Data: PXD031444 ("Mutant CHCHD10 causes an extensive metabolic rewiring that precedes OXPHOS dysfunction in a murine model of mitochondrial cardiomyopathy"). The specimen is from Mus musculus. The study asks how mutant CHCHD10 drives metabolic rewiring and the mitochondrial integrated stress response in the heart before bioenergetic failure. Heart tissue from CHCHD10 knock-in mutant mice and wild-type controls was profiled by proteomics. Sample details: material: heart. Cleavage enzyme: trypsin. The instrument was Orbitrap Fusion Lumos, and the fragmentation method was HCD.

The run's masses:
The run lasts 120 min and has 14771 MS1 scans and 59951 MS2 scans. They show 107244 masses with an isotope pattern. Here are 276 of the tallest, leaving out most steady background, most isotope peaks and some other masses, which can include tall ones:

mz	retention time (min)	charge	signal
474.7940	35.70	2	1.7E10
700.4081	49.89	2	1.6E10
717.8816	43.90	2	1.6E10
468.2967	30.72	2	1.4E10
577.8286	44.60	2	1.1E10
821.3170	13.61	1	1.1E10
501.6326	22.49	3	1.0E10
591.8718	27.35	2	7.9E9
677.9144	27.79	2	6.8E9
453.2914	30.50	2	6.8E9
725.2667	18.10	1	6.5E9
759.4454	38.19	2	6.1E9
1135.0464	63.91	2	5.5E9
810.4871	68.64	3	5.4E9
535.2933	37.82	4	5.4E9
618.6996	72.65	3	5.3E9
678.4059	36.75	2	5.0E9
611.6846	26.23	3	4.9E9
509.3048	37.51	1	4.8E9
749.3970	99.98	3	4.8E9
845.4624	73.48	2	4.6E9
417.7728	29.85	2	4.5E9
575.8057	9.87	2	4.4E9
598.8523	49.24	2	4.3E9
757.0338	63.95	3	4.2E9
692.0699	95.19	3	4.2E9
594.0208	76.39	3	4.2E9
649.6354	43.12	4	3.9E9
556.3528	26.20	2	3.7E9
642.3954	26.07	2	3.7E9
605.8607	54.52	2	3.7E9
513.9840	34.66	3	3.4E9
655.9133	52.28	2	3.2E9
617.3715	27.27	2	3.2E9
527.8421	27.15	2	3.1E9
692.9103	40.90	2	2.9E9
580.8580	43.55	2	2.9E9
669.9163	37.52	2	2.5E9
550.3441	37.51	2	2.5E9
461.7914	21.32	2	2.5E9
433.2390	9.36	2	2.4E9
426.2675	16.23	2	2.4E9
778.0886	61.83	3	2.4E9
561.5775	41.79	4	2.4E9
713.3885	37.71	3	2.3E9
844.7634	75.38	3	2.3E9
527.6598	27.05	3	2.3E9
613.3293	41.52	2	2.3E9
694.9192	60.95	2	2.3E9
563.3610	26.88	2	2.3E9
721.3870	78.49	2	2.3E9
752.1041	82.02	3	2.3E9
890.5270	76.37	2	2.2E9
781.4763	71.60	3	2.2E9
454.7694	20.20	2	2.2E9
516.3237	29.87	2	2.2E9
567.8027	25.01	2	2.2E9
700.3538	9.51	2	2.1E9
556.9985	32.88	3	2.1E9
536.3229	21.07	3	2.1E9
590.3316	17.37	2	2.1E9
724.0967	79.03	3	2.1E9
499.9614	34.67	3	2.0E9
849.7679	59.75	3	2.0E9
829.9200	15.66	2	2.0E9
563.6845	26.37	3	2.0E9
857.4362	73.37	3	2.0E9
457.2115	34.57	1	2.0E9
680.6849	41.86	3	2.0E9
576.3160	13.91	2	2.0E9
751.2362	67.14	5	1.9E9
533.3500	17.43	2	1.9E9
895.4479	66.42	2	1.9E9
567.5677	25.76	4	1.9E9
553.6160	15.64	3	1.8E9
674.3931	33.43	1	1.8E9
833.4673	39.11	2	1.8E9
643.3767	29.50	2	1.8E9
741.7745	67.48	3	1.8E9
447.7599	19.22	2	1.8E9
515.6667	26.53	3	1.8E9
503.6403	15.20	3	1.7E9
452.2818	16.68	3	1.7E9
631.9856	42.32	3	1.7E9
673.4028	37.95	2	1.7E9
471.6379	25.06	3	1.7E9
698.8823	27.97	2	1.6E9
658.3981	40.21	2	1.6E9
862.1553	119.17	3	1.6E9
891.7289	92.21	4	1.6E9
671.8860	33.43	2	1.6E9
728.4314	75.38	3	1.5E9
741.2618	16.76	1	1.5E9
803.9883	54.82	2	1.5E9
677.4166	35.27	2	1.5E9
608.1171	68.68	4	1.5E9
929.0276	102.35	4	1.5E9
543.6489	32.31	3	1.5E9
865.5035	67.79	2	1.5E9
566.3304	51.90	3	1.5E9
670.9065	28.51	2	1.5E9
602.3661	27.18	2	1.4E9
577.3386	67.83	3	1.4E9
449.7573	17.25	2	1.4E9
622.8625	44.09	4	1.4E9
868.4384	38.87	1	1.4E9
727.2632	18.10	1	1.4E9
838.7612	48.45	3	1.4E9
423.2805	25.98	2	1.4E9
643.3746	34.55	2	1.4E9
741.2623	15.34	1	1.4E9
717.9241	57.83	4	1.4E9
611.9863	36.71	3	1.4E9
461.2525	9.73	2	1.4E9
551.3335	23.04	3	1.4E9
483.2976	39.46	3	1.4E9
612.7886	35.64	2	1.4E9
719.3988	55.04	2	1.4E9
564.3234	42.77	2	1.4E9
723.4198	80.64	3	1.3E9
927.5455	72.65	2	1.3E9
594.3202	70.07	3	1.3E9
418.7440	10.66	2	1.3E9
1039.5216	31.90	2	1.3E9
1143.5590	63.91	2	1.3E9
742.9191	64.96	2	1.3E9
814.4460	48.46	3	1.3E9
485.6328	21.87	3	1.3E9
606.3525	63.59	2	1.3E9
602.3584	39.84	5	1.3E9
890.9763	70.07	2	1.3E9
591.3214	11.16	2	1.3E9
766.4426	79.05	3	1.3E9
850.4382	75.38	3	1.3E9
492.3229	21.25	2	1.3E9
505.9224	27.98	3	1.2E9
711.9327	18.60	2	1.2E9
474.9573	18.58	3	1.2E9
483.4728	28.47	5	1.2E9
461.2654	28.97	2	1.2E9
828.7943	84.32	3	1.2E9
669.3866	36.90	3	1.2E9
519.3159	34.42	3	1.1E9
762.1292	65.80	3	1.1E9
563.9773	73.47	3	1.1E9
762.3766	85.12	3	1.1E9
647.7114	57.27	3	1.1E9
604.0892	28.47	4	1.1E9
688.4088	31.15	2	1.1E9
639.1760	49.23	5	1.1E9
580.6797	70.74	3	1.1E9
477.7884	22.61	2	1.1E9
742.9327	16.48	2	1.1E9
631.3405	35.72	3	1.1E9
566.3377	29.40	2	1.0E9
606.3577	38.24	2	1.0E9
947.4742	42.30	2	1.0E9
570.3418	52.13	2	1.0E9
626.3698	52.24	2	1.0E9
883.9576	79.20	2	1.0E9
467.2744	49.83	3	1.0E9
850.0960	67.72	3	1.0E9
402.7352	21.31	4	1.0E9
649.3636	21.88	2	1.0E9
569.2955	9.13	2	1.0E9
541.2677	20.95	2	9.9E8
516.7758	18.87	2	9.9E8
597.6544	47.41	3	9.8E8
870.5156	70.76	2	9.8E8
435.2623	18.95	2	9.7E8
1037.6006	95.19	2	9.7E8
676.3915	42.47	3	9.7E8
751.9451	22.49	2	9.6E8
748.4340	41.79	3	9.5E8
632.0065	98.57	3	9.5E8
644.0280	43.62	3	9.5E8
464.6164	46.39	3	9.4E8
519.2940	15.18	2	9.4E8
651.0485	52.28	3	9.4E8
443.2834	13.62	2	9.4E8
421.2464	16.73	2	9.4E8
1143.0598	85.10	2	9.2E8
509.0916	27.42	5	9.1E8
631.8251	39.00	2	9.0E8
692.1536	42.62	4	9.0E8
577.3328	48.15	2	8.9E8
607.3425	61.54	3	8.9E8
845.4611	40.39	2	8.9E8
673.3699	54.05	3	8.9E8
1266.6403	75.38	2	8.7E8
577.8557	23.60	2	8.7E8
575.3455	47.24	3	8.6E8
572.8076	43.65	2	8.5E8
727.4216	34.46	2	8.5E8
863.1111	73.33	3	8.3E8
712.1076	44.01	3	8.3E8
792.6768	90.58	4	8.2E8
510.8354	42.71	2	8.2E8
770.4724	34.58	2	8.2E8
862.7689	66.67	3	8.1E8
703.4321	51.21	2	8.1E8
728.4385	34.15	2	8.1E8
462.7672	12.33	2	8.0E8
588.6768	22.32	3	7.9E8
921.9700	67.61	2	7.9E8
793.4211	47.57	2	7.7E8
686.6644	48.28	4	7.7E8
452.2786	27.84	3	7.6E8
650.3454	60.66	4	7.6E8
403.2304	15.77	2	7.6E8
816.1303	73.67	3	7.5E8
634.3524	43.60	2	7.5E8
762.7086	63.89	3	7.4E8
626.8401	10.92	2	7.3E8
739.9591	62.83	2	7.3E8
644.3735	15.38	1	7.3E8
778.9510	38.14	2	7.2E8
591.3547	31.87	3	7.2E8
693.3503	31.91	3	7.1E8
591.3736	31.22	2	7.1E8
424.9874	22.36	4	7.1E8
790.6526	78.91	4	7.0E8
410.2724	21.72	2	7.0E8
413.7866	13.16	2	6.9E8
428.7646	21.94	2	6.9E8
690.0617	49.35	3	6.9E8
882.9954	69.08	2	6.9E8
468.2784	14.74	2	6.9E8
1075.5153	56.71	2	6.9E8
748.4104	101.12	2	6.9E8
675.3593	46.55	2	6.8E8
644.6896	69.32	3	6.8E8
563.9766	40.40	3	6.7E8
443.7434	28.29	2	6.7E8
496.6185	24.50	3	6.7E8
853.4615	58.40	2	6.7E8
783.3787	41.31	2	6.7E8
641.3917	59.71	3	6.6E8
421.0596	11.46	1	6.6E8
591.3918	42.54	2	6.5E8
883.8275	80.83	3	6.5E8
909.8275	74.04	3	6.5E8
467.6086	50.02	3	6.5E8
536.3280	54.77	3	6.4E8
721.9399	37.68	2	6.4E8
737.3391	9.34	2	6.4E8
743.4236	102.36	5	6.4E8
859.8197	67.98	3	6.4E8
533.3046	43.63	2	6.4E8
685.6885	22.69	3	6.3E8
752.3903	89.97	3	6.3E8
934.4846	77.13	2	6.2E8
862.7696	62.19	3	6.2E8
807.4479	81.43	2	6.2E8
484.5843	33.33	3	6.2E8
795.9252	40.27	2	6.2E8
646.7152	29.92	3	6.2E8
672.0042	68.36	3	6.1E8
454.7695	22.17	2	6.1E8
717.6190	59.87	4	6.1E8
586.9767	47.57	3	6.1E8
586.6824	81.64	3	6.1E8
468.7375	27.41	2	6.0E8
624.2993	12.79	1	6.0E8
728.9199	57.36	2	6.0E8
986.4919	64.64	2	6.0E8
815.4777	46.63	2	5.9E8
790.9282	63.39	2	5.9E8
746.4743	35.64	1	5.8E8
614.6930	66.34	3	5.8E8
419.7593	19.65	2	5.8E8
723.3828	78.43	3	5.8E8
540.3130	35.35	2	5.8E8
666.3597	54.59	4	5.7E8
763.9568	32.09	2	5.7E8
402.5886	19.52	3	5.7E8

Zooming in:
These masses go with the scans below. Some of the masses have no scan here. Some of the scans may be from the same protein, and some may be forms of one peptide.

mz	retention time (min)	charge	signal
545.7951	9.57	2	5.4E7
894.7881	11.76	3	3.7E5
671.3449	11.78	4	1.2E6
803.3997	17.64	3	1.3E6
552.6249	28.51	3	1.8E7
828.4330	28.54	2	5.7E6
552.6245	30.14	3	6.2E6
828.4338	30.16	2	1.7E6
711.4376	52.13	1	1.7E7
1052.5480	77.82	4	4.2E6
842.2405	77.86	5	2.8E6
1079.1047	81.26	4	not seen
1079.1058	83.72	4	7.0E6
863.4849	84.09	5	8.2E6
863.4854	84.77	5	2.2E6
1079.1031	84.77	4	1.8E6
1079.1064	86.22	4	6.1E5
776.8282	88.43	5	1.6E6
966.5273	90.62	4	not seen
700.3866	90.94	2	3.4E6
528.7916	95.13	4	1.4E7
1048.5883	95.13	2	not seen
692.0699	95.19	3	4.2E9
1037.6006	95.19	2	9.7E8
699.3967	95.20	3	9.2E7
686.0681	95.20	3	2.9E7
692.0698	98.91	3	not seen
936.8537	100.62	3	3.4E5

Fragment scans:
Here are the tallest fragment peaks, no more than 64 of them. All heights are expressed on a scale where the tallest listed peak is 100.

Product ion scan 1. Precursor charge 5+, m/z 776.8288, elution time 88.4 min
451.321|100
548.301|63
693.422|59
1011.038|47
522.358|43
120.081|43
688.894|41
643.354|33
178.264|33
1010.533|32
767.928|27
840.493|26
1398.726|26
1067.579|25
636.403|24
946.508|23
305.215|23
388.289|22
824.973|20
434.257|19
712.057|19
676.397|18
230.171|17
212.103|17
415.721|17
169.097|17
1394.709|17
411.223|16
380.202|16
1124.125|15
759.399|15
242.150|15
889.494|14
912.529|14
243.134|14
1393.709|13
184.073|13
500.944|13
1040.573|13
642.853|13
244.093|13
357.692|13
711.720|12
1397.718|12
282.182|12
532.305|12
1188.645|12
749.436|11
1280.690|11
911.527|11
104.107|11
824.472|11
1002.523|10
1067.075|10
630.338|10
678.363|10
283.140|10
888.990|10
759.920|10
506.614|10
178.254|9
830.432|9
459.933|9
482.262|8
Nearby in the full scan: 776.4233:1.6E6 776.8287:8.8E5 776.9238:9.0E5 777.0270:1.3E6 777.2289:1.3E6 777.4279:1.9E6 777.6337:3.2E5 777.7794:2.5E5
ID: [TMTpro]-ENPNANK[TMTpro]GTLEDQIIQANPALEAFGNAK[TMTpro]
Reliability: high
Runners-up: none found
Fragment ions: 451.32 -> y1, 522.36 -> y2, 636.40 -> y3, 693.42 -> y4, 840.49 -> y5, 911.53 -> y6, 1040.57 -> y7, 434.26 -> b1, 548.30 -> b2, 759.40 -> b4, 830.43 -> b5, 688.89 -> b7++, 767.93 -> b9++, 824.47 -> b10++, 888.99 -> b11++, 946.51 -> b12++, 1010.53 -> b13++, 1067.08 -> b14++, 676.40 -> y4-NH3, 169.10 -> internal-PA, 212.10 -> internal-NP, 242.15 -> internal-QI, 243.13 -> internal-LE, 244.09 -> internal-DQ, 282.18 -> internal-PAL, 283.14 -> internal-PNA, 411.22 -> internal-PALE, 482.26 -> internal-PALEA, 120.08 -> immonium F, 305.22 -> cleaved tag, 824.97 -> b10++ iso1, 889.49 -> b11++ iso1, 1011.04 -> b13++ iso1, 1067.58 -> b14++ iso1

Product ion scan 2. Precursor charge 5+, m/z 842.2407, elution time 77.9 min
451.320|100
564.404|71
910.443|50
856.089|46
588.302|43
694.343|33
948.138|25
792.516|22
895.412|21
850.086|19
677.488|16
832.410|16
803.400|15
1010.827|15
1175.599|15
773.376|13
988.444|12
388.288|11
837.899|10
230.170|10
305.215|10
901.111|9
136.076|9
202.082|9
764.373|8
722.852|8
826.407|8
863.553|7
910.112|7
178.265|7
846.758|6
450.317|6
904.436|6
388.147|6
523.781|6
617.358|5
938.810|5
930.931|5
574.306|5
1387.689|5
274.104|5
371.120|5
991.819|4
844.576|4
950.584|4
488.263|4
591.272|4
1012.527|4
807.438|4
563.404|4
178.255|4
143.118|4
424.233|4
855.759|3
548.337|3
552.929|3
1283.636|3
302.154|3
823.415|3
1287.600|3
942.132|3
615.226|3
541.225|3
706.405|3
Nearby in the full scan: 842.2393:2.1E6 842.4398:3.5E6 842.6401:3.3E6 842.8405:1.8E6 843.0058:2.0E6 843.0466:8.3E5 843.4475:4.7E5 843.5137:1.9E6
ID: [TMTpro]-QREEQAEPDGTEDADK[TMTpro]SAYLMGLNSADLLK[TMTpro]
Reliability: high
Runners-up: none found
Fragment ions: 451.32 -> y1, 564.40 -> y2, 677.49 -> y3, 792.52 -> y4, 863.55 -> y5, 950.58 -> y6, 424.23 -> b4++, 488.26 -> b5++, 523.78 -> b6++, 1175.60 -> b7, 588.30 -> b7++, 1387.69 -> b9, 694.34 -> b9++, 722.85 -> b10++, 773.38 -> b11++, 837.90 -> b12++, 895.41 -> b13++, 930.93 -> b14++, 988.44 -> b15++, 803.40 -> b16+++, 832.41 -> b17+++, 1283.64 -> b18++, 856.09 -> b18+++, 910.44 -> b19+++, 948.14 -> b20+++, 991.82 -> b21+++, 1010.83 -> b22+++, 764.37 -> b11-H2O++, 202.08 -> internal-NS, 274.10 -> internal-DGT, 302.15 -> internal-LMG, 388.15 -> internal-NSAD, 548.34 -> internal-DK[TMTpro], 615.23 -> internal-PDGTED, 706.41 -> internal-ADK[TMTpro]S, 136.08 -> immonium Y, 305.22 -> cleaved tag

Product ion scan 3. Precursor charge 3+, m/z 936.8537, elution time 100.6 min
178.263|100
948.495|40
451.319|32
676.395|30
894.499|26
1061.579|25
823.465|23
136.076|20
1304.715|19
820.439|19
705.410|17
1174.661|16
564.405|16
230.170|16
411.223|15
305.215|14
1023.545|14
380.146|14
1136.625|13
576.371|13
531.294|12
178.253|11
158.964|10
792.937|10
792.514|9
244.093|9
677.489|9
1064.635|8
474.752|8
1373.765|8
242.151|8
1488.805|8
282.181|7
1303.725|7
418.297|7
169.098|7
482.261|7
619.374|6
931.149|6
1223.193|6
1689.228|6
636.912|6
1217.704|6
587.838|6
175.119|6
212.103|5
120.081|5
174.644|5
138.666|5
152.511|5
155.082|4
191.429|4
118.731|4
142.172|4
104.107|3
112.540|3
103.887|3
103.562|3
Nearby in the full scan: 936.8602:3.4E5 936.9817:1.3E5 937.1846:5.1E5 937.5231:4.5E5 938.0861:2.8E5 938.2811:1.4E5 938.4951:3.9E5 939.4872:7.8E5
ID: [TMTpro]-GTLEDQIIQANPALEAFGNAK[TMTpro]
Reliability: fairly high
Runners-up: none found
Fragment ions: 451.32 -> y1, 576.37 -> b3, 705.41 -> b4, 820.44 -> b5, 948.50 -> b6, 1061.58 -> b7, 1174.66 -> b8, 1373.77 -> b10, 619.37 -> y3-NH3, 676.40 -> y4-NH3, 823.47 -> y5-NH3, 894.50 -> y6-NH3, 1023.55 -> y7-NH3, 1136.63 -> y8-NH3, 1303.73 -> y10-H2O, 1304.72 -> y10-NH3, 1488.81 -> y12-H2O, 169.10 -> internal-PA, 212.10 -> internal-NP, 242.15 -> internal-QI, 244.09 -> internal-DQ, 282.18 -> internal-PAL, 411.22 -> internal-PALE, 482.26 -> internal-PALEA, 120.08 -> immonium F, 305.22 -> cleaved tag

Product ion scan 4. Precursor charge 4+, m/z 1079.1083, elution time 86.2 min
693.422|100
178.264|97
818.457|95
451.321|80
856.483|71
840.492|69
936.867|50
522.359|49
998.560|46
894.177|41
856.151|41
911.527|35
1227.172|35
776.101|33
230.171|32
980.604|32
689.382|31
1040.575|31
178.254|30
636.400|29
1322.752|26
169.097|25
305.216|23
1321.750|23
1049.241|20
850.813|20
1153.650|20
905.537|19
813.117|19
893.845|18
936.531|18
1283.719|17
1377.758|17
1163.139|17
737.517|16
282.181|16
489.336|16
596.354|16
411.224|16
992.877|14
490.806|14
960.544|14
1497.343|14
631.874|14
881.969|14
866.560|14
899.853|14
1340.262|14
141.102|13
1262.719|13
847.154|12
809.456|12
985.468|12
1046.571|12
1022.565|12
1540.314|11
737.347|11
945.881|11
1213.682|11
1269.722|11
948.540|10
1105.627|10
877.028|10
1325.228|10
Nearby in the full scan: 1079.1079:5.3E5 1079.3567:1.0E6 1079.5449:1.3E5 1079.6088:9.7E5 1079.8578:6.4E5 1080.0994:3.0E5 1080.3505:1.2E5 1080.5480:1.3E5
Against scan 1, the neutral mass is about 433.30 Da heavier. The peaks in common include that scan's y1, y2, y3, y4, y5, y6 and y7. Shifted by that mass, divided by the ion's charge: scan 1's b7++ to 905.54 (b8++ here), b11++ to 1105.63 (b12++ here), b12++ to 1163.14 (b13++ here), b13++ to 1227.17 (b14++ here), b14++ to 1283.72 (b15++ here).
ID: [TMTpro]-K[TMTpro]ENPNAN[Deamidated]K[TMTpro]GTLEDQIIQANPALEAFGNAK[TMTpro]
Reliability: high
Runners-up: none found
Fragment ions: 451.32 -> y1, 522.36 -> y2, 636.40 -> y3, 693.42 -> y4, 840.49 -> y5, 911.53 -> y6, 1040.58 -> y7, 1153.65 -> y8, 1321.75 -> y10, 737.52 -> b1, 866.56 -> b2, 980.60 -> b3, 490.81 -> b3++, 596.35 -> b5++, 631.87 -> b6++, 1377.76 -> b7, 689.38 -> b7++, 905.54 -> b8++, 1105.63 -> b12++, 1163.14 -> b13++, 1227.17 -> b14++, 818.46 -> b14+++, 1283.72 -> b15++, 856.15 -> b15+++, 1340.26 -> b16++, 893.85 -> b16+++, 936.53 -> b17+++, 1022.57 -> y7-H2O, 141.10 -> internal-PA-CO, 169.10 -> internal-PA, 282.18 -> internal-PAL, 411.22 -> internal-PALE, 305.22 -> cleaved tag, 856.48 -> b15+++ iso1, 894.18 -> b16+++ iso1, 936.87 -> b17+++ iso1, 1322.75 -> y10 iso1

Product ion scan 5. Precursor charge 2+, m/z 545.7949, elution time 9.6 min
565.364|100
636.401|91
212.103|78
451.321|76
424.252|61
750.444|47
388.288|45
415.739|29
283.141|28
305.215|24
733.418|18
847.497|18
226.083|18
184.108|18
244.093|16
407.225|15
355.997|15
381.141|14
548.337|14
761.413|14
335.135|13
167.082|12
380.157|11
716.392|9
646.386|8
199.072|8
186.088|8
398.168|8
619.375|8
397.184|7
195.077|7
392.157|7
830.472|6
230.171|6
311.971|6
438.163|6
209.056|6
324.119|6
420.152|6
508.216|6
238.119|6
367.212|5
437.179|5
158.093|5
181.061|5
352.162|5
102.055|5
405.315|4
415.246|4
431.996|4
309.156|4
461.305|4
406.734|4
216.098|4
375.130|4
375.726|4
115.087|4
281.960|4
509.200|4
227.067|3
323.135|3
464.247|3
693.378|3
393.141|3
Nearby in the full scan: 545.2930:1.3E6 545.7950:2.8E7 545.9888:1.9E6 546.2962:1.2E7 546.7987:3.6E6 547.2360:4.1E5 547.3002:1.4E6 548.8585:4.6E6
ID: ENPNANK[TMTpro]
Reliability: high
Runners-up: none found
Fragment ions: 451.32 -> y1, 565.36 -> y2, 636.40 -> y3, 750.44 -> y4, 375.73 -> y4++, 847.50 -> y5, 424.25 -> y5++, 244.09 -> b2, 548.34 -> y2-NH3, 619.38 -> y3-NH3, 733.42 -> y4-NH3, 367.21 -> y4-NH3++, 830.47 -> y5-NH3, 415.74 -> y5-NH3++, 226.08 -> b2-H2O, 227.07 -> b2-NH3, 323.14 -> b3-H2O, 324.12 -> b3-NH3, 437.18 -> b4-H2O, 438.16 -> b4-NH3, 508.22 -> b5-H2O, 509.20 -> b5-NH3, 102.06 -> a1, 216.10 -> a2, 158.09 -> internal-NA-CO, 184.11 -> internal-NP-CO, 186.09 -> internal-NA, 212.10 -> internal-NP, 283.14 -> internal-PNA, 397.18 -> internal-NPNA, 305.22 -> cleaved tag

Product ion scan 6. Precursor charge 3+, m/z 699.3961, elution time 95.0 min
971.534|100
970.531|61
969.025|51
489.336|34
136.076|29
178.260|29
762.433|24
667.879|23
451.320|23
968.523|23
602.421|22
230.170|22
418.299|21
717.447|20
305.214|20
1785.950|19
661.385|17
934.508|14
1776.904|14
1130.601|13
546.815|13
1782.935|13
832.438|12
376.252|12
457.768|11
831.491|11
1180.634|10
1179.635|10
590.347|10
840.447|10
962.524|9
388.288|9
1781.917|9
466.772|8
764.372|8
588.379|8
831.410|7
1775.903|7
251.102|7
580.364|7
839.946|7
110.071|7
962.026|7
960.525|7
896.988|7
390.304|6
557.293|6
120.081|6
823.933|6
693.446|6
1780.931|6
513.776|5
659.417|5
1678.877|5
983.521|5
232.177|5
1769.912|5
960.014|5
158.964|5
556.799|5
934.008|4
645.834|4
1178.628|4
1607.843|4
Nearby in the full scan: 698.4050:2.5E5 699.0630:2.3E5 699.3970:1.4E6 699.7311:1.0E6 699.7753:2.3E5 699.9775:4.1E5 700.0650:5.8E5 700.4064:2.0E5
ID: [TMTpro]-LASADIETYLLEK[TMTpro] + a sodium ion in place of a proton (+21.982 Da) (site open)
Reliability: fairly high
Runners-up: none found
Fragment ions: 451.32 -> y1, 580.36 -> y2, 693.45 -> y3, 667.88 -> y8++, 1607.84 -> y11, 1678.88 -> y12, 839.95 -> y12++, 418.30 -> b1, 489.34 -> b2, 762.43 -> b5, 390.30 -> a1, 136.08 -> immonium Y, 305.21 -> cleaved tag, 840.45 -> y12++ iso1

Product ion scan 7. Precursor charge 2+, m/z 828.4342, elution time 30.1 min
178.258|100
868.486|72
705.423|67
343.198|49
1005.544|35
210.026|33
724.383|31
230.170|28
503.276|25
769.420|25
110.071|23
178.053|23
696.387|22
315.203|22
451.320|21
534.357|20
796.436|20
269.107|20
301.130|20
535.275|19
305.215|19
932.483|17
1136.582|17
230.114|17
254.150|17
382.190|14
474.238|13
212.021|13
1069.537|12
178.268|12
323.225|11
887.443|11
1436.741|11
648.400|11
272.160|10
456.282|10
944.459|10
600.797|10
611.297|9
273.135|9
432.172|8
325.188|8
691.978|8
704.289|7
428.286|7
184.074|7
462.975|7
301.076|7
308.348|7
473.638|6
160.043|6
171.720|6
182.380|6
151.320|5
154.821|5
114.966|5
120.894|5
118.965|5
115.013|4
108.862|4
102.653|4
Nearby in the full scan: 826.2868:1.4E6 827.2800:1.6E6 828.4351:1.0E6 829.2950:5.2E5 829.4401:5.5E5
ID: LTGAIMHYGNM[Oxidation]K[TMTpro]
Reliability: high
Runners-up: none found
Fragment ions: 451.32 -> y1, 769.42 -> y4, 932.48 -> y5, 1069.54 -> y6, 535.28 -> y6++, 600.80 -> y7++, 272.16 -> b3, 343.20 -> b4, 456.28 -> b5, 724.38 -> b7, 887.44 -> b8, 944.46 -> b9, 534.36 -> y2-CH4SO, 648.40 -> y3-CH4SO, 705.42 -> y4-CH4SO, 868.49 -> y5-CH4SO, 1005.54 -> y6-CH4SO, 503.28 -> y6-CH4SO++, 1136.58 -> y7-CH4SO, 254.15 -> b3-H2O, 325.19 -> b4-H2O, 315.20 -> a4, 428.29 -> a5, 696.39 -> a7, 796.44 -> p-CH4SO++, 230.11 -> internal-TGA, 382.19 -> internal-IMH, 432.17 -> internal-MHY, 110.07 -> immonium H, 305.22 -> cleaved tag

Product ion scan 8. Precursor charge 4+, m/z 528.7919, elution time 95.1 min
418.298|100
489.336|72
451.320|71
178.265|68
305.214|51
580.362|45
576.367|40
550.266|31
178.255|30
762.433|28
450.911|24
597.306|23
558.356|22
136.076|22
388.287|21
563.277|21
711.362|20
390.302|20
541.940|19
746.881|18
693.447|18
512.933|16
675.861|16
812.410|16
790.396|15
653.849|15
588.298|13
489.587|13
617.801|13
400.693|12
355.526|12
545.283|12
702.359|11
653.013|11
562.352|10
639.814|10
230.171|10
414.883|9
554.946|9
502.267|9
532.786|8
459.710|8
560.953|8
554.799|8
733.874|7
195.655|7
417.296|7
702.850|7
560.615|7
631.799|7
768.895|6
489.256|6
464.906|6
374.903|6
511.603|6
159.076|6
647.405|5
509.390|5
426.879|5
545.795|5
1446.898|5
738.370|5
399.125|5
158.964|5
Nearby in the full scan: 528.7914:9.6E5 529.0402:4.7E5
Compared with scan 6, the neutral mass is about 15.97 Da heavier. The peaks in common include that scan's b1, b2, b5, y1, y2 and y3. Moved by the same mass, divided by the ion's charge: scan 6's y8++ to 675.86.
ID: [TMTpro]-LASADIETYLLEK[TMTpro] and a calcium ion in place of two protons (+37.947 Da), position not fixed by the fragments
Reliability: fairly high
Runners-up: none found
Fragment ions: 451.32 -> y1, 580.36 -> y2, 693.45 -> y3, 675.86 -> y8++, 768.90 -> y10++, 812.41 -> y11++, 418.30 -> b1, 489.34 -> b2, 576.37 -> b3, 647.41 -> b4, 762.43 -> b5, 562.35 -> y2-H2O, 558.36 -> b3-H2O, 390.30 -> a1, 159.08 -> internal-AS, 136.08 -> immonium Y, 305.21 -> cleaved tag

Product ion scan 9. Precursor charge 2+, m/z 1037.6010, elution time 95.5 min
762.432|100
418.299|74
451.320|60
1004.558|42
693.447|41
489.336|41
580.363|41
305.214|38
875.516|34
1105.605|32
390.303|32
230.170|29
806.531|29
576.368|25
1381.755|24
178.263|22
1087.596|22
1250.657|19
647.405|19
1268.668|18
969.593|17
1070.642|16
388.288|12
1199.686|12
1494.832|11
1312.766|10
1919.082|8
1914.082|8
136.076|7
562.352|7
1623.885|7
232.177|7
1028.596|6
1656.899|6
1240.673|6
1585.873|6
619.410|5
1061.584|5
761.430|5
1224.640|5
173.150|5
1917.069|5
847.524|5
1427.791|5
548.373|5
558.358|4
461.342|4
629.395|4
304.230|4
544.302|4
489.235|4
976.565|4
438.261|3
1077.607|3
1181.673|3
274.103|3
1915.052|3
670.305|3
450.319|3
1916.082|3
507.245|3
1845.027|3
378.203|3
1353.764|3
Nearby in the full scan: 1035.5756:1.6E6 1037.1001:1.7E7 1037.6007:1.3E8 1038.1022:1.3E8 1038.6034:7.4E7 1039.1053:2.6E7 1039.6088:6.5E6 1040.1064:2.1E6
Against scan 6, the neutral mass is about 21.98 Da lighter. The peaks in common include that scan's b1, b2, b5, y1, y2 and y3. Moved by the same mass: scan 6's y11 to 1585.87, y12 to 1656.90.
ID: [TMTpro]-LASADIETYLLEK[TMTpro]
Reliability: high
Runners-up: none found
Fragment ions: 451.32 -> y1, 580.36 -> y2, 693.45 -> y3, 806.53 -> y4, 969.59 -> y5, 1070.64 -> y6, 1199.69 -> y7, 1312.77 -> y8, 1427.79 -> y9, 1585.87 -> y11, 1656.90 -> y12, 418.30 -> b1, 489.34 -> b2, 576.37 -> b3, 647.41 -> b4, 762.43 -> b5, 875.52 -> b6, 1004.56 -> b7, 1105.61 -> b8, 1268.67 -> b9, 1381.76 -> b10, 1494.83 -> b11, 1623.89 -> b12, 562.35 -> y2-H2O, 1181.67 -> y7-H2O, 558.36 -> b3-H2O, 629.40 -> b4-H2O, 1087.60 -> b8-H2O, 1250.66 -> b9-H2O, 390.30 -> a1, 461.34 -> a2, 548.37 -> a3, 619.41 -> a4, 847.52 -> a6, 976.57 -> a7, 1077.61 -> a8, 1240.67 -> a9, 1353.76 -> a10, 1028.60 -> p-H2O++, 274.10 -> internal-SAD, 378.20 -> internal-TYL, 507.25 -> internal-IETY, 136.08 -> immonium Y, 305.21 -> cleaved tag

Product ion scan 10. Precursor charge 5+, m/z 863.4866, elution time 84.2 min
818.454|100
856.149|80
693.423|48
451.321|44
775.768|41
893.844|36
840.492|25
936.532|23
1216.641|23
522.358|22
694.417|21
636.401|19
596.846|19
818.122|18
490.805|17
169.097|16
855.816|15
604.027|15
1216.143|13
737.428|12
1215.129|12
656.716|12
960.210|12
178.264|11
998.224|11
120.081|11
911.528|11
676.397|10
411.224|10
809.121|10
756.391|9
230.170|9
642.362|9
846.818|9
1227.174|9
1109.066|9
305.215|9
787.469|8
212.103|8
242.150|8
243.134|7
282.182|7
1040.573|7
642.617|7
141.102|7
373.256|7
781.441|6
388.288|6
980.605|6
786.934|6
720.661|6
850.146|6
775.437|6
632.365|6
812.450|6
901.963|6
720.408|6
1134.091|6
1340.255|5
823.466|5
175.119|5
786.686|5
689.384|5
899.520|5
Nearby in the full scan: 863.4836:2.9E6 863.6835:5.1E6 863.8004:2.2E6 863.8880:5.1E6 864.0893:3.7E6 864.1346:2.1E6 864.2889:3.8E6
Same neutral mass as scan 4, in a different charge state, but 2 min earlier. A modification may sit on another residue here, which would move the fragments between the two sites. Shared peaks include that scan's b17+++, y1, y2, y3, y4, y5, y6 and y7.
ID: [TMTpro]-K[TMTpro]ENPN[Deamidated]ANK[TMTpro]GTLEDQIIQANPALEAFGNAK[TMTpro]
Reliability: fairly high
Runners-up: none found
Fragment ions: 451.32 -> y1, 522.36 -> y2, 636.40 -> y3, 693.42 -> y4, 840.49 -> y5, 911.53 -> y6, 1040.57 -> y7, 980.61 -> b3, 490.81 -> b3++, 596.85 -> b5++, 632.37 -> b6++, 689.38 -> b7++, 604.03 -> b8+++, 656.72 -> b10+++, 694.42 -> b11+++, 737.43 -> b12+++, 775.77 -> b13+++, 1227.17 -> b14++, 818.45 -> b14+++, 856.15 -> b15+++, 1340.26 -> b16++, 893.84 -> b16+++, 936.53 -> b17+++, 960.21 -> b18+++, 998.22 -> b19+++, 676.40 -> y4-NH3, 823.47 -> y5-NH3, 141.10 -> internal-PA-CO, 169.10 -> internal-PA, 212.10 -> internal-NP, 242.15 -> internal-QI, 243.13 -> internal-LE, 282.18 -> internal-PAL, 411.22 -> internal-PALE, 120.08 -> immonium F, 305.22 -> cleaved tag

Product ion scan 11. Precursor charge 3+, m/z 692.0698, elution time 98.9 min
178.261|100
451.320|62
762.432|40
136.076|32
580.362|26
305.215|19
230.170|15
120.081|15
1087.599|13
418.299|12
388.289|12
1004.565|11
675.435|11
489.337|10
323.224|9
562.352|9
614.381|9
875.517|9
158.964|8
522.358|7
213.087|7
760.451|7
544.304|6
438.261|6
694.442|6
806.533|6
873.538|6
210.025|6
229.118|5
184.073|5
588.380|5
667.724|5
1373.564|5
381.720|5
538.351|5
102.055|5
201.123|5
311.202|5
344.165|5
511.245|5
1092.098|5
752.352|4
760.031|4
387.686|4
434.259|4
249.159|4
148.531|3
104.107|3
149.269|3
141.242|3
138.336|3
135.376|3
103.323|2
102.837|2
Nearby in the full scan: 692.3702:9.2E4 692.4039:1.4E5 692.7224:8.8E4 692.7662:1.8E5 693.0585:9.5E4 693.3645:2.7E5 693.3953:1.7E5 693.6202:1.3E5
Same neutral mass as scan 9, in a different charge state, but 3 min later. The peaks in common include scan 9's b1, b2, b5, b6, b7, y1, y2 and y4.
ID: [TMTpro]-LASADIETYLLEK[TMTpro]
Reliability: high
Runners-up: none found
Fragment ions: 451.32 -> y1, 580.36 -> y2, 806.53 -> y4, 418.30 -> b1, 489.34 -> b2, 762.43 -> b5, 875.52 -> b6, 1004.57 -> b7, 562.35 -> y2-H2O, 675.44 -> y3-H2O, 1087.60 -> b8-H2O, 201.12 -> internal-DI-CO, 229.12 -> internal-DI, 102.06 -> immonium E, 136.08 -> immonium Y, 305.22 -> cleaved tag

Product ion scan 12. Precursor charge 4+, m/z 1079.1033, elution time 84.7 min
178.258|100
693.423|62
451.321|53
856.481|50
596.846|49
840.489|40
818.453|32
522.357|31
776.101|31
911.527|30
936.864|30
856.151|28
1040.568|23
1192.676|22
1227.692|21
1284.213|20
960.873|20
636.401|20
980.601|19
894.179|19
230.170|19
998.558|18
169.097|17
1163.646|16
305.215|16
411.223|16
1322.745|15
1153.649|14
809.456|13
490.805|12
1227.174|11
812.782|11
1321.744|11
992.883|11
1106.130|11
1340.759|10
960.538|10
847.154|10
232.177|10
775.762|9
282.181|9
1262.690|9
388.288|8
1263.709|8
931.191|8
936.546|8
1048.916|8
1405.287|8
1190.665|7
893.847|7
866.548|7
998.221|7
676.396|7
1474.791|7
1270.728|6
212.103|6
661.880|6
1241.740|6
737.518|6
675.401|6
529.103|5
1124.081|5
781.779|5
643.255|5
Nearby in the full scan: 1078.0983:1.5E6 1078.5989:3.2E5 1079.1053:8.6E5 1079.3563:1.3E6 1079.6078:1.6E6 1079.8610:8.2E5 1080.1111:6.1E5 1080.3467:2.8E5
The same neutral mass as scan 10, in a different charge state and at about the same time. Shared peaks include that scan's b19+++, y1, y2, y3, y4, y5, y6 and y7.
ID: [TMTpro]-K[TMTpro]ENPN[Deamidated]ANK[TMTpro]GTLEDQIIQANPALEAFGNAK[TMTpro]
Reliability: high
Runners-up: none found
Fragment ions: 451.32 -> y1, 522.36 -> y2, 636.40 -> y3, 693.42 -> y4, 840.49 -> y5, 911.53 -> y6, 1040.57 -> y7, 1153.65 -> y8, 1321.74 -> y10, 737.52 -> b1, 866.55 -> b2, 980.60 -> b3, 490.81 -> b3++, 1192.68 -> b5, 596.85 -> b5++, 1263.71 -> b6, 775.76 -> b13+++, 1227.17 -> b14++, 818.45 -> b14+++, 856.15 -> b15+++, 893.85 -> b16+++, 998.22 -> b19+++, 676.40 -> y4-NH3, 169.10 -> internal-PA, 212.10 -> internal-NP, 282.18 -> internal-PAL, 411.22 -> internal-PALE, 305.22 -> cleaved tag, 856.48 -> b15+++ iso1, 894.18 -> b16+++ iso1, 998.56 -> b19+++ iso1, 1322.75 -> y10 iso1

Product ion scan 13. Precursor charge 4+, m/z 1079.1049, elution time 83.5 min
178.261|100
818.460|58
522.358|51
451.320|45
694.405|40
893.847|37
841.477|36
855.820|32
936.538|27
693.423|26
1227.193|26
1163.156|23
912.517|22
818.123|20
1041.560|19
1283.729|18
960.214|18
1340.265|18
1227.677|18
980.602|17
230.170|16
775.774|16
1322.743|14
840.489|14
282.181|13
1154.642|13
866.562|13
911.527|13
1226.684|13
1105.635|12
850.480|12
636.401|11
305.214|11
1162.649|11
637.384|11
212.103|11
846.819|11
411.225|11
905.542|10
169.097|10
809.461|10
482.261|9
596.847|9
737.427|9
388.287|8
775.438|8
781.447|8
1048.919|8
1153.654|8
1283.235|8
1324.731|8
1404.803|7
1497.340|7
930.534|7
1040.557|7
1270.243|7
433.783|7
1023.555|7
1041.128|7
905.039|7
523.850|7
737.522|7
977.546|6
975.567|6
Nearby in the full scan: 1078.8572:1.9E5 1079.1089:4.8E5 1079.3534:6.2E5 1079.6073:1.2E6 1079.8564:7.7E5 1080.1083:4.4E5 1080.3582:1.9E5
The same neutral mass as scan 10, in a different charge state. The peaks in common include that scan's b18+++, y1, y2, y3, y4, y5, y6 and y7.
ID: [TMTpro]-K[TMTpro]ENPN[Deamidated]ANK[TMTpro]GTLEDQIIQANPALEAFGNAK[TMTpro]
Reliability: medium
Runners-up: [TMTpro]-K[TMTpro]ENPNANK[TMTpro]GTLEDQIIQANPALEAFGN[Deamidated]AK[TMTpro], very low; [TMTpro]-K[TMTpro]ENPNAN[Deamidated]K[TMTpro]GTLEDQIIQANPALEAFGNAK[TMTpro], very low
Too few site-determining ions to place the modification firmly.
Fragment ions for the first candidate: 451.32 -> y1, 522.36 -> y2, 636.40 -> y3, 693.42 -> y4, 840.49 -> y5, 911.53 -> y6, 1040.56 -> y7, 1153.65 -> y8, 737.52 -> b1, 866.56 -> b2, 433.78 -> b2++, 980.60 -> b3, 596.85 -> b5++, 905.54 -> b8++, 1041.13 -> b11++, 694.41 -> b11+++, 1105.64 -> b12++, 737.43 -> b12+++, 1163.16 -> b13++, 775.77 -> b13+++, 1227.19 -> b14++, 818.46 -> b14+++, 1283.73 -> b15++, 1340.27 -> b16++, 893.85 -> b16+++, 936.54 -> b17+++, 960.21 -> b18+++, 1226.68 -> b26+++, 1023.56 -> y7-NH3, 975.57 -> b10-H2O++, 1154.64 -> b13-NH3++, 169.10 -> internal-PA, 212.10 -> internal-NP, 282.18 -> internal-PAL, 411.23 -> internal-PALE, 482.26 -> internal-PALEA, 305.21 -> cleaved tag

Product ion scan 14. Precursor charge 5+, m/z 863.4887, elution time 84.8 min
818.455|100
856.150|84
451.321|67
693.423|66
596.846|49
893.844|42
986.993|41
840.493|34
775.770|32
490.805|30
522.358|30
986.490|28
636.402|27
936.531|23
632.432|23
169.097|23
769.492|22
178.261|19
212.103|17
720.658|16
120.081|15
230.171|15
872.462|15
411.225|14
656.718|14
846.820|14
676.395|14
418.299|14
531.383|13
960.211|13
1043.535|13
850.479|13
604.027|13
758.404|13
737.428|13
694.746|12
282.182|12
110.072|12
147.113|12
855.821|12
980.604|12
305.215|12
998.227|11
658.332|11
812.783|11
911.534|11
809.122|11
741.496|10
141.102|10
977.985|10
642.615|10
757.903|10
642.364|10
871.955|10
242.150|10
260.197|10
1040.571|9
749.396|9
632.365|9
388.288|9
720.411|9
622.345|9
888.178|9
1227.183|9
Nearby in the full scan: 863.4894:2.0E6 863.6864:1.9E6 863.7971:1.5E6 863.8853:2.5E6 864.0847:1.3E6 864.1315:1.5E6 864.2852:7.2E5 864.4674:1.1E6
Same neutral mass as scan 4, in a different charge state. A modification may sit on another residue here, which would move the fragments between the two sites. The peaks in common include that scan's b17+++, y1, y2, y3, y4, y5, y6 and y7.
ID: [TMTpro]-K[TMTpro]ENPN[Deamidated]ANK[TMTpro]GTLEDQIIQANPALEAFGNAK[TMTpro]
Reliability: fairly high
Runners-up: none found
Fragment ions: 451.32 -> y1, 522.36 -> y2, 636.40 -> y3, 693.42 -> y4, 840.49 -> y5, 911.53 -> y6, 1040.57 -> y7, 980.60 -> b3, 490.81 -> b3++, 596.85 -> b5++, 632.37 -> b6++, 604.03 -> b8+++, 656.72 -> b10+++, 737.43 -> b12+++, 775.77 -> b13+++, 1227.18 -> b14++, 818.46 -> b14+++, 856.15 -> b15+++, 893.84 -> b16+++, 936.53 -> b17+++, 960.21 -> b18+++, 998.23 -> b19+++, 676.40 -> y4-NH3, 141.10 -> internal-PA-CO, 169.10 -> internal-PA, 212.10 -> internal-NP, 242.15 -> internal-QI, 282.18 -> internal-PAL, 411.23 -> internal-PALE, 120.08 -> immonium F, 305.22 -> cleaved tag

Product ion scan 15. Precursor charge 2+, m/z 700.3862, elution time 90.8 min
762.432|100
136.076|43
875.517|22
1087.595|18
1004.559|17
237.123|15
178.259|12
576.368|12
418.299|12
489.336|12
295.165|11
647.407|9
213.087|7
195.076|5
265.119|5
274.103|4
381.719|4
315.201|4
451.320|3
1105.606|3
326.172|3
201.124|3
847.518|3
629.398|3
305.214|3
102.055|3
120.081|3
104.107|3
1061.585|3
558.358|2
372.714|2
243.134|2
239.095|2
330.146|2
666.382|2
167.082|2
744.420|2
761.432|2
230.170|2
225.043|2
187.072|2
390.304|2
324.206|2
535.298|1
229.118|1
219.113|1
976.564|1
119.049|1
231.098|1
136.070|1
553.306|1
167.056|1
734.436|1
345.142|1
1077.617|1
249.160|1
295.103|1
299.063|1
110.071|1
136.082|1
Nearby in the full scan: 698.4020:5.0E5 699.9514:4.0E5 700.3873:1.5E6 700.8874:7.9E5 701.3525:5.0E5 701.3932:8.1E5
Compared with scan 9, this peptide measures about 674.43 Da lighter. Recurring here: that scan's b1, b2, b3, b4, b5, b6, b7 and b8. Moved by the same mass: scan 9's y5 to 295.17 (y2 here).
ID: [TMTpro]-LASADIETYL
Reliability: high
Runners-up: none found
Fragment ions: 295.17 -> y2, 418.30 -> b1, 489.34 -> b2, 576.37 -> b3, 647.41 -> b4, 762.43 -> b5, 875.52 -> b6, 1004.56 -> b7, 1105.61 -> b8, 558.36 -> b3-H2O, 629.40 -> b4-H2O, 744.42 -> b5-H2O, 1087.60 -> b8-H2O, 390.30 -> a1, 734.44 -> a5, 847.52 -> a6, 976.56 -> a7, 1077.62 -> a8, 187.07 -> internal-AD, 201.12 -> internal-DI-CO, 213.09 -> internal-ET-H2O, 229.12 -> internal-DI, 231.10 -> internal-ET, 237.12 -> internal-TY-CO, 243.13 -> internal-IE, 265.12 -> internal-TY, 274.10 -> internal-SAD, 345.14 -> internal-ASAD, 102.06 -> immonium E, 136.08 -> immonium Y, 305.21 -> cleaved tag

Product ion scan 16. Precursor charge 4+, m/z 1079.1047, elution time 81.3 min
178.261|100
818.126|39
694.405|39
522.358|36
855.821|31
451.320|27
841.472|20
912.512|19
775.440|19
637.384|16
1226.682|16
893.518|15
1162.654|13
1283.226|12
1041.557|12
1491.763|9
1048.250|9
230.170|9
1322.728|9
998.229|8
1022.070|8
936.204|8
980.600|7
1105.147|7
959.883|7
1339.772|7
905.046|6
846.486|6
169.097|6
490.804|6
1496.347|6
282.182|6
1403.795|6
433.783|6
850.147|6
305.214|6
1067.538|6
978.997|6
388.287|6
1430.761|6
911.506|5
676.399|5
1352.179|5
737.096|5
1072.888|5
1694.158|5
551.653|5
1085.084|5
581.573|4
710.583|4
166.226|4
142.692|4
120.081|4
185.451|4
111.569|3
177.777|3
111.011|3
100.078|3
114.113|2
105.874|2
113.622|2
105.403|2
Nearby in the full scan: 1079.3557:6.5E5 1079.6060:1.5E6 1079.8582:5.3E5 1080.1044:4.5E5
The same precursor as scan 12, but 3 min earlier. A modification may sit on another residue here, which would move the fragments between the two sites. Shared peaks include scan 12's b3, b3++, y1 and y2.
ID: [TMTpro]-K[TMTpro]ENPNANK[TMTpro]GTLEDQIIQANPALEAFGN[Deamidated]AK[TMTpro]
Reliability: high
Runners-up: none found
Fragment ions: 451.32 -> y1, 522.36 -> y2, 637.38 -> y3, 694.41 -> y4, 841.47 -> y5, 912.51 -> y6, 1041.56 -> y7, 1322.73 -> y10, 433.78 -> b2++, 980.60 -> b3, 490.80 -> b3++, 905.05 -> b8++, 1105.15 -> b12++, 737.10 -> b12+++, 1162.65 -> b13++, 775.44 -> b13+++, 1226.68 -> b14++, 818.13 -> b14+++, 1283.23 -> b15++, 855.82 -> b15+++, 1339.77 -> b16++, 893.52 -> b16+++, 1403.80 -> b17++, 936.20 -> b17+++, 959.88 -> b18+++, 1496.35 -> b19++, 676.40 -> y4-H2O, 169.10 -> internal-PA, 282.18 -> internal-PAL, 120.08 -> immonium F, 305.21 -> cleaved tag

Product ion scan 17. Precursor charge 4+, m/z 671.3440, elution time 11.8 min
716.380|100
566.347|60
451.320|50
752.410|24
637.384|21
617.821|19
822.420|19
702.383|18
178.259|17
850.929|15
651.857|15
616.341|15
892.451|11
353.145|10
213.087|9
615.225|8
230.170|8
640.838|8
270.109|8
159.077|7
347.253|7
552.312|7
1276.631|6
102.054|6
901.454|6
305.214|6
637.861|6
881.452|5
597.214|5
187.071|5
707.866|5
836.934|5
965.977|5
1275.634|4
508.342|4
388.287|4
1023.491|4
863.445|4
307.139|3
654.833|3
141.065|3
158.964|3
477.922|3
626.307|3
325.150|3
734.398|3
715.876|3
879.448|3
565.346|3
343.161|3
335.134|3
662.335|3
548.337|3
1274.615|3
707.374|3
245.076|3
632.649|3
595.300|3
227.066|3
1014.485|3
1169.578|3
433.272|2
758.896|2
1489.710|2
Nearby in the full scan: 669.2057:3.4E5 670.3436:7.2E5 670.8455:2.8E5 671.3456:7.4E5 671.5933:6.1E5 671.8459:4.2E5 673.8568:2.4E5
ID: QK[TMTpro]QREEQAEPDGTEDADK[TMTpro]
Reliability: high
Runners-up: none found
Fragment ions: 451.32 -> y1, 566.35 -> y2, 637.38 -> y3, 752.41 -> y4, 881.45 -> y5, 626.31 -> y9++, 552.31 -> b6++, 616.34 -> b7++, 651.86 -> b8++, 716.38 -> b9++, 477.92 -> b9+++, 822.42 -> b11++, 850.93 -> b12++, 901.45 -> b13++, 965.98 -> b14++, 1023.49 -> b15++, 548.34 -> y2-H2O, 734.40 -> y4-H2O, 863.45 -> y5-H2O, 707.37 -> b9-H2O++, 707.87 -> b9-NH3++, 892.45 -> b13-H2O++, 1014.49 -> b15-H2O++, 141.07 -> internal-GT-H2O, 159.08 -> internal-GT, 187.07 -> internal-DA, 213.09 -> internal-PD, 227.07 -> internal-ED-H2O, 245.08 -> internal-ED, 270.11 -> internal-PDG, 615.23 -> internal-PDGTED, 102.05 -> immonium E, 305.21 -> cleaved tag

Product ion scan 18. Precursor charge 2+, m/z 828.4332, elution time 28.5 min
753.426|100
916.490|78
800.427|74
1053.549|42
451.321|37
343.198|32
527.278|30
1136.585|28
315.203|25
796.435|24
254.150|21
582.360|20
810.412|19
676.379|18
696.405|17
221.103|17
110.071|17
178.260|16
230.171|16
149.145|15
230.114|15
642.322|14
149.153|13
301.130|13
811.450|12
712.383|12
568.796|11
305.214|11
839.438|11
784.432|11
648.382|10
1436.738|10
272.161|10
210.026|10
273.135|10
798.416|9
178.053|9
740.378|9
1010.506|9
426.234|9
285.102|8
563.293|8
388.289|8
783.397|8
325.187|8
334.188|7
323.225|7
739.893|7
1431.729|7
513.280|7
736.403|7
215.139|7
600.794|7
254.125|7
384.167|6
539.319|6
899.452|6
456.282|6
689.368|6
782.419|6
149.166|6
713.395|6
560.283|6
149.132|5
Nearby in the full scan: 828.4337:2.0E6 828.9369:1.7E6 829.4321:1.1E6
Same precursor as scan 7, but 2 min earlier. A modification may sit on another residue here, which would move the fragments between the two sites. Recurring here: scan 7's b3, b4, b5, y1 and y7++.
ID: LTGAIM[Oxidation]HYGNMK[TMTpro]
Reliability: high
Runners-up: none found
Fragment ions: 451.32 -> y1, 582.36 -> y2, 696.41 -> y3, 753.43 -> y4, 916.49 -> y5, 1053.55 -> y6, 527.28 -> y6++, 600.79 -> y7++, 215.14 -> b2, 272.16 -> b3, 343.20 -> b4, 456.28 -> b5, 740.38 -> b7, 736.40 -> y4-NH3, 1136.59 -> y7-CH4SO, 568.80 -> y7-CH4SO++, 254.15 -> b3-H2O, 325.19 -> b4-H2O, 539.32 -> b6-CH4SO, 676.38 -> b7-CH4SO, 839.44 -> b8-CH4SO, 1010.51 -> b10-CH4SO, 315.20 -> a4, 712.38 -> a7, 796.44 -> p-CH4SO++, 230.11 -> internal-TGA, 273.14 -> internal-HY-CO, 285.10 -> internal-M[Oxidation]H, 301.13 -> internal-HY, 110.07 -> immonium H, 305.21 -> cleaved tag

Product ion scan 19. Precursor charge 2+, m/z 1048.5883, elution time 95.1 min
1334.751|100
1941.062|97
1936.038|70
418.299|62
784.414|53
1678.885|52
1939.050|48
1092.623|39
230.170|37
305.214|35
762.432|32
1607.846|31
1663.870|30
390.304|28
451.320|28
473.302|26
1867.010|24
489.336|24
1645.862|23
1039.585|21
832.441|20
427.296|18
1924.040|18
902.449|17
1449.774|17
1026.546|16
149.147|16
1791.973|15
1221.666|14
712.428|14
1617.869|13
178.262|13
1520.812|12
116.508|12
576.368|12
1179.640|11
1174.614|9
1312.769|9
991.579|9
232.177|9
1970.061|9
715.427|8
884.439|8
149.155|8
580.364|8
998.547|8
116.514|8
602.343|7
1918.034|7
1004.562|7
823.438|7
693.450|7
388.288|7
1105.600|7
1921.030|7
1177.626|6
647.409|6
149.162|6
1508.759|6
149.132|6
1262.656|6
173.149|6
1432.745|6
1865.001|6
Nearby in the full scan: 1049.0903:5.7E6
Same neutral mass as scan 6, in a different charge state and at about the same time. A modification may sit on another residue here, which would move the fragments between the two sites. Recurring here: that scan's b1, b2, b5, y1, y11 and y12.
ID: [TMTpro]-LASADIETYLLEK[TMTpro] and a sodium ion in place of a proton (+21.982 Da), position not fixed by the fragments
Reliability: fairly high
Runners-up: none found
Fragment ions: 451.32 -> y1, 602.34 -> y2, 715.43 -> y3, 991.58 -> y5, 1092.62 -> y6, 1221.67 -> y7, 1334.75 -> y8, 1449.77 -> y9, 1520.81 -> y10, 1607.85 -> y11, 1678.89 -> y12, 418.30 -> b1, 489.34 -> b2, 576.37 -> b3, 647.41 -> b4, 762.43 -> b5, 1004.56 -> b7, 1105.60 -> b8, 1645.86 -> b12, 1432.75 -> y9-NH3, 390.30 -> a1, 1617.87 -> a12, 1039.59 -> p-H2O++, 305.21 -> cleaved tag

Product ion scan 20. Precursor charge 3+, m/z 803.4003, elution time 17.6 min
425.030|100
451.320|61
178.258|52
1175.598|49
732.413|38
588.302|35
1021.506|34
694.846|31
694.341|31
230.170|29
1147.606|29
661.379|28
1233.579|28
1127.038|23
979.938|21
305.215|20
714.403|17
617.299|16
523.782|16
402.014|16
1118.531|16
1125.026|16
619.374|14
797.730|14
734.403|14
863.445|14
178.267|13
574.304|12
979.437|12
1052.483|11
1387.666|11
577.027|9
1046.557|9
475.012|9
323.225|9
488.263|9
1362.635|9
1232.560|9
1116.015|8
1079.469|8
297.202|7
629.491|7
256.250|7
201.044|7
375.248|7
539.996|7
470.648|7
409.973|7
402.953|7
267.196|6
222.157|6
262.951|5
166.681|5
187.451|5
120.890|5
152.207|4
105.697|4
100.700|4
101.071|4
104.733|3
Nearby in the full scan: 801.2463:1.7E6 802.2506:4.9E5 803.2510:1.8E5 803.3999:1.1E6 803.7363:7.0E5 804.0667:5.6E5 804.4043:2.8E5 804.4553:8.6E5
Compared with scan 2, this peptide measures about 1798.99 Da lighter. Recurring here: that scan's b5++, b6++, b7, b7++, b9, b9++ and y1.
ID: [TMTpro]-QREEQAEPDGTEDAD[Dehydrated]K[TMTpro]
Reliability: fairly high
Runners-up: none found
Fragment ions: 451.32 -> y1, 619.37 -> y3, 734.40 -> y4, 863.45 -> y5, 1021.51 -> y7, 617.30 -> y9++, 1362.64 -> y10, 488.26 -> b5++, 1046.56 -> b6, 523.78 -> b6++, 1175.60 -> b7, 588.30 -> b7++, 1387.67 -> b9, 694.34 -> b9++, 979.44 -> b15++, 1118.53 -> y8-H2O, 1147.61 -> a7, 797.73 -> p-NH3+++, 101.07 -> immonium Q, 305.22 -> cleaved tag, 694.85 -> b9++ iso1, 979.94 -> b15++ iso1

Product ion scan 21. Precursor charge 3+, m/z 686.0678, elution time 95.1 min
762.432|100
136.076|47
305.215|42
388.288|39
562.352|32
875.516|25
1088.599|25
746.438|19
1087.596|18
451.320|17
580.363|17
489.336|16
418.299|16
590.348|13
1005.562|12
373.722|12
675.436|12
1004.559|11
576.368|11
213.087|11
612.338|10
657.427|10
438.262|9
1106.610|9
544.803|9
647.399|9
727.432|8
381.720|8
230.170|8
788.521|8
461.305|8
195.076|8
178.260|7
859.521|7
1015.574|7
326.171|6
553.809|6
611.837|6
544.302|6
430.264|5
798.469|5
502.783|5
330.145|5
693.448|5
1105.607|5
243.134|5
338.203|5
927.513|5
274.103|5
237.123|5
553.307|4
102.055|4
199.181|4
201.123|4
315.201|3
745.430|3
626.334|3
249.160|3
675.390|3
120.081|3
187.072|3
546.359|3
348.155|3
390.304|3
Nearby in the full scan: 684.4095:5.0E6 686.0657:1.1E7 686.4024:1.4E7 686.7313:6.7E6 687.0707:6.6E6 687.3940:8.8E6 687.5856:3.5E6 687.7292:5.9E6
Against scan 9, the neutral mass is about 18.01 Da lighter. Shared peaks include that scan's b2, b3, b4, b5, b6, b7, b8 and y1. Moved by the same mass: scan 9's y2 to 562.35, y3 to 675.44, y4 to 788.52.
ID: [TMTpro]-LASADIETYLLE[Dehydrated]K[TMTpro]
Reliability: low
Runners-up: none found
Fragment ions: 451.32 -> y1, 562.35 -> y2, 675.44 -> y3, 788.52 -> y4, 418.30 -> b1, 489.34 -> b2, 576.37 -> b3, 647.40 -> b4, 762.43 -> b5, 875.52 -> b6, 1004.56 -> b7, 1105.61 -> b8, 657.43 -> y3-H2O, 1087.60 -> b8-H2O, 390.30 -> a1, 187.07 -> internal-AD, 243.13 -> internal-IE, 274.10 -> internal-SAD, 102.06 -> immonium E, 136.08 -> immonium Y, 305.22 -> cleaved tag, 1005.56 -> b7 iso1

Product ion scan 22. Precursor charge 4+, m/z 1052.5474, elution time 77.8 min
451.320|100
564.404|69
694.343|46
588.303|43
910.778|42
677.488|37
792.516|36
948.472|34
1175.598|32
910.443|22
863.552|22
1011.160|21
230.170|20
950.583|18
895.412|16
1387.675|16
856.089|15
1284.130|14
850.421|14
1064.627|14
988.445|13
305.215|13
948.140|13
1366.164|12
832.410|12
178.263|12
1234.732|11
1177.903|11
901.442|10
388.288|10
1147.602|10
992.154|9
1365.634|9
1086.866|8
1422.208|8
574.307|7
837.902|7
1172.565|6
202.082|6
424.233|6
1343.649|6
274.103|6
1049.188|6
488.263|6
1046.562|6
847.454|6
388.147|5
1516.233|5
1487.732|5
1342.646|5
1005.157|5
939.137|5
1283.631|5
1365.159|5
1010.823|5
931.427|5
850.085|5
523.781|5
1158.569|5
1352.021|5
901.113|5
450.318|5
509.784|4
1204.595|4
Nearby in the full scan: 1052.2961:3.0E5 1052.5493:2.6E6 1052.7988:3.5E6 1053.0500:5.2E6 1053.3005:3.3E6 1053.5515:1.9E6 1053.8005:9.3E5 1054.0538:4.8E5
The same neutral mass as scan 2, at another charge and at about the same time. Shared peaks include scan 2's b20+++, b22+++, y1, y2, y3, y4, y5 and y6.
ID: [TMTpro]-QREEQAEPDGTEDADK[TMTpro]SAYLMGLNSADLLK[TMTpro]
Reliability: high
Runners-up: none found
Fragment ions: 451.32 -> y1, 564.40 -> y2, 677.49 -> y3, 792.52 -> y4, 863.55 -> y5, 950.58 -> y6, 1064.63 -> y7, 1234.73 -> y9, 847.45 -> b4, 424.23 -> b4++, 488.26 -> b5++, 1046.56 -> b6, 523.78 -> b6++, 1175.60 -> b7, 588.30 -> b7++, 1387.68 -> b9, 694.34 -> b9++, 837.90 -> b12++, 895.41 -> b13++, 988.45 -> b15++, 1204.60 -> b16++, 832.41 -> b17+++, 1283.63 -> b18++, 856.09 -> b18+++, 1365.16 -> b19++, 910.44 -> b19+++, 948.14 -> b20+++, 1010.82 -> b22+++, 1158.57 -> b7-NH3, 1147.60 -> a7, 202.08 -> internal-NS, 274.10 -> internal-DGT, 388.15 -> internal-NSAD, 305.22 -> cleaved tag, 910.78 -> b19+++ iso1, 948.47 -> b20+++ iso1, 1284.13 -> b18++ iso1

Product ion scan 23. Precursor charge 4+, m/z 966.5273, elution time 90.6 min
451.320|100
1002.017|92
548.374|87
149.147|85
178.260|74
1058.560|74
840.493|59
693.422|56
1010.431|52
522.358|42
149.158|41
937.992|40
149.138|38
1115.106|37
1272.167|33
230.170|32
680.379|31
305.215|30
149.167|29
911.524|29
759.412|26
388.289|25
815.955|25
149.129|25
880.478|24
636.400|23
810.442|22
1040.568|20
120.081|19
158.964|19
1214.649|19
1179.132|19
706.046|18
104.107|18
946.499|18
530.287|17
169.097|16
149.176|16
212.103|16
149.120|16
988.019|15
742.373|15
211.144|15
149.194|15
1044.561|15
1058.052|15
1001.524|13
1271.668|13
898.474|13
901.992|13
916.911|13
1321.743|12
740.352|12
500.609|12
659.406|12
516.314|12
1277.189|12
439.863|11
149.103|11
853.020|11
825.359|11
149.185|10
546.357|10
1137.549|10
ID: [TMTpro]-ENPN[Ammonia-loss]ANK[TMTpro]GTLEDQIIQANPALEAFGNAK[TMTpro]
Reliability: low
Runners-up: [TMTpro]-EN[Ammonia-loss]PNANK[TMTpro]GTLEDQIIQANPALEAFGNAK[TMTpro], very low
Too few site-determining ions to place the modification firmly.
Fragment ions for the first candidate: 451.32 -> y1, 522.36 -> y2, 636.40 -> y3, 693.42 -> y4, 840.49 -> y5, 911.52 -> y6, 1040.57 -> y7, 1321.74 -> y10, 742.37 -> b4, 680.38 -> b7++, 759.41 -> b9++, 815.96 -> b10++, 880.48 -> b11++, 937.99 -> b12++, 1002.02 -> b13++, 1058.56 -> b14++, 1115.11 -> b15++, 1179.13 -> b16++, 1214.65 -> b17++, 1271.67 -> b18++, 530.29 -> b2-H2O, 169.10 -> internal-PA, 212.10 -> internal-NP, 120.08 -> immonium F, 305.22 -> cleaved tag, 1272.17 -> b18++ iso1

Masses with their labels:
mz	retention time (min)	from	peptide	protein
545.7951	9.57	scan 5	ENPNANK[TMTpro]	Myh6
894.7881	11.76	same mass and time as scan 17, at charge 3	QK[TMTpro]QREEQAEPDGTEDADK[TMTpro]	Myh6
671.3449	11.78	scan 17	QK[TMTpro]QREEQAEPDGTEDADK[TMTpro]	Myh6
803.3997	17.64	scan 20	[TMTpro]-QREEQAEPDGTEDAD[Dehydrated]K[TMTpro]	Myh6
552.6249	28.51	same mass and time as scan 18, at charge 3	LTGAIM[Oxidation]HYGNMK[TMTpro]	Myh6
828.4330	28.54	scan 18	LTGAIM[Oxidation]HYGNMK[TMTpro]	Myh6
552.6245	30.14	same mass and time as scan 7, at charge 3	LTGAIMHYGNM[Oxidation]K[TMTpro]	Myh6
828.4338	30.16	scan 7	LTGAIMHYGNM[Oxidation]K[TMTpro]	Myh6
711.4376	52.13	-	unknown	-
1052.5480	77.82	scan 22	[TMTpro]-QREEQAEPDGTEDADK[TMTpro]SAYLMGLNSADLLK[TMTpro]	Myh6
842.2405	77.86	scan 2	[TMTpro]-QREEQAEPDGTEDADK[TMTpro]SAYLMGLNSADLLK[TMTpro]	Myh6
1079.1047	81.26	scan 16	[TMTpro]-K[TMTpro]ENPNANK[TMTpro]GTLEDQIIQANPALEAFGN[Deamidated]AK[TMTpro]	Myh6
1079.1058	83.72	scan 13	[TMTpro]-K[TMTpro]ENPN[Deamidated]ANK[TMTpro]GTLEDQIIQANPALEAFGNAK[TMTpro] (site uncertain)	Myh6
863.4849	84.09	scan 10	[TMTpro]-K[TMTpro]ENPN[Deamidated]ANK[TMTpro]GTLEDQIIQANPALEAFGNAK[TMTpro]	Myh6
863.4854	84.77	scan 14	[TMTpro]-K[TMTpro]ENPN[Deamidated]ANK[TMTpro]GTLEDQIIQANPALEAFGNAK[TMTpro]	Myh6
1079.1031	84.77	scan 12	[TMTpro]-K[TMTpro]ENPN[Deamidated]ANK[TMTpro]GTLEDQIIQANPALEAFGNAK[TMTpro]	Myh6
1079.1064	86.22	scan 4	[TMTpro]-K[TMTpro]ENPNAN[Deamidated]K[TMTpro]GTLEDQIIQANPALEAFGNAK[TMTpro]	Myh6
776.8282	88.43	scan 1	[TMTpro]-ENPNANK[TMTpro]GTLEDQIIQANPALEAFGNAK[TMTpro]	Myh6
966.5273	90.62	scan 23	[TMTpro]-ENPN[Ammonia-loss]ANK[TMTpro]GTLEDQIIQANPALEAFGNAK[TMTpro] (only a guess)	Myh6, if the peptide is right
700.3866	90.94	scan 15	[TMTpro]-LASADIETYL	Myh6 (or a close relative)
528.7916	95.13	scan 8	[TMTpro]-LASADIETYLLEK[TMTpro] + a calcium ion in place of two protons (+37.947 Da) (site open)	Myh6 (or a close relative)
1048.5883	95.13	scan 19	[TMTpro]-LASADIETYLLEK[TMTpro] and a sodium ion in place of a proton (+21.982 Da), position not fixed by the fragments	Myh6 (or a close relative)
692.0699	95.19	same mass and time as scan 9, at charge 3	[TMTpro]-LASADIETYLLEK[TMTpro]	Myh6 (or a close relative)
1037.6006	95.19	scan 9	[TMTpro]-LASADIETYLLEK[TMTpro]	Myh6 (or a close relative)
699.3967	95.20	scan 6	[TMTpro]-LASADIETYLLEK[TMTpro] with a sodium ion in place of a proton (+21.982 Da) (unlocalised)	Myh6 (or a close relative)
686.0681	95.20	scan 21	[TMTpro]-LASADIETYLLE[Dehydrated]K[TMTpro] (uncertain)	Myh6 (or a close relative), if the peptide is right
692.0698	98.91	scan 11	[TMTpro]-LASADIETYLLEK[TMTpro]	Myh6 (or a close relative)
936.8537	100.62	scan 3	[TMTpro]-GTLEDQIIQANPALEAFGNAK[TMTpro]	Myh6 (or a close relative)

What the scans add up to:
- Scans 1, 2, 3, 4, 5, 6, 7, 8, 9, 10, 11, 12, 13, 14, 15, 16, 17, 18, 19, 20 and 22: 10 peptides of Myosin-6 (Myh6, Q02566). These scans cover residues 207-235, 259-271, 353-364 and 367-398 of its 1938 residues. 3 of the peptides could also come from a close relative. Scans 21 and 23 may belong here too.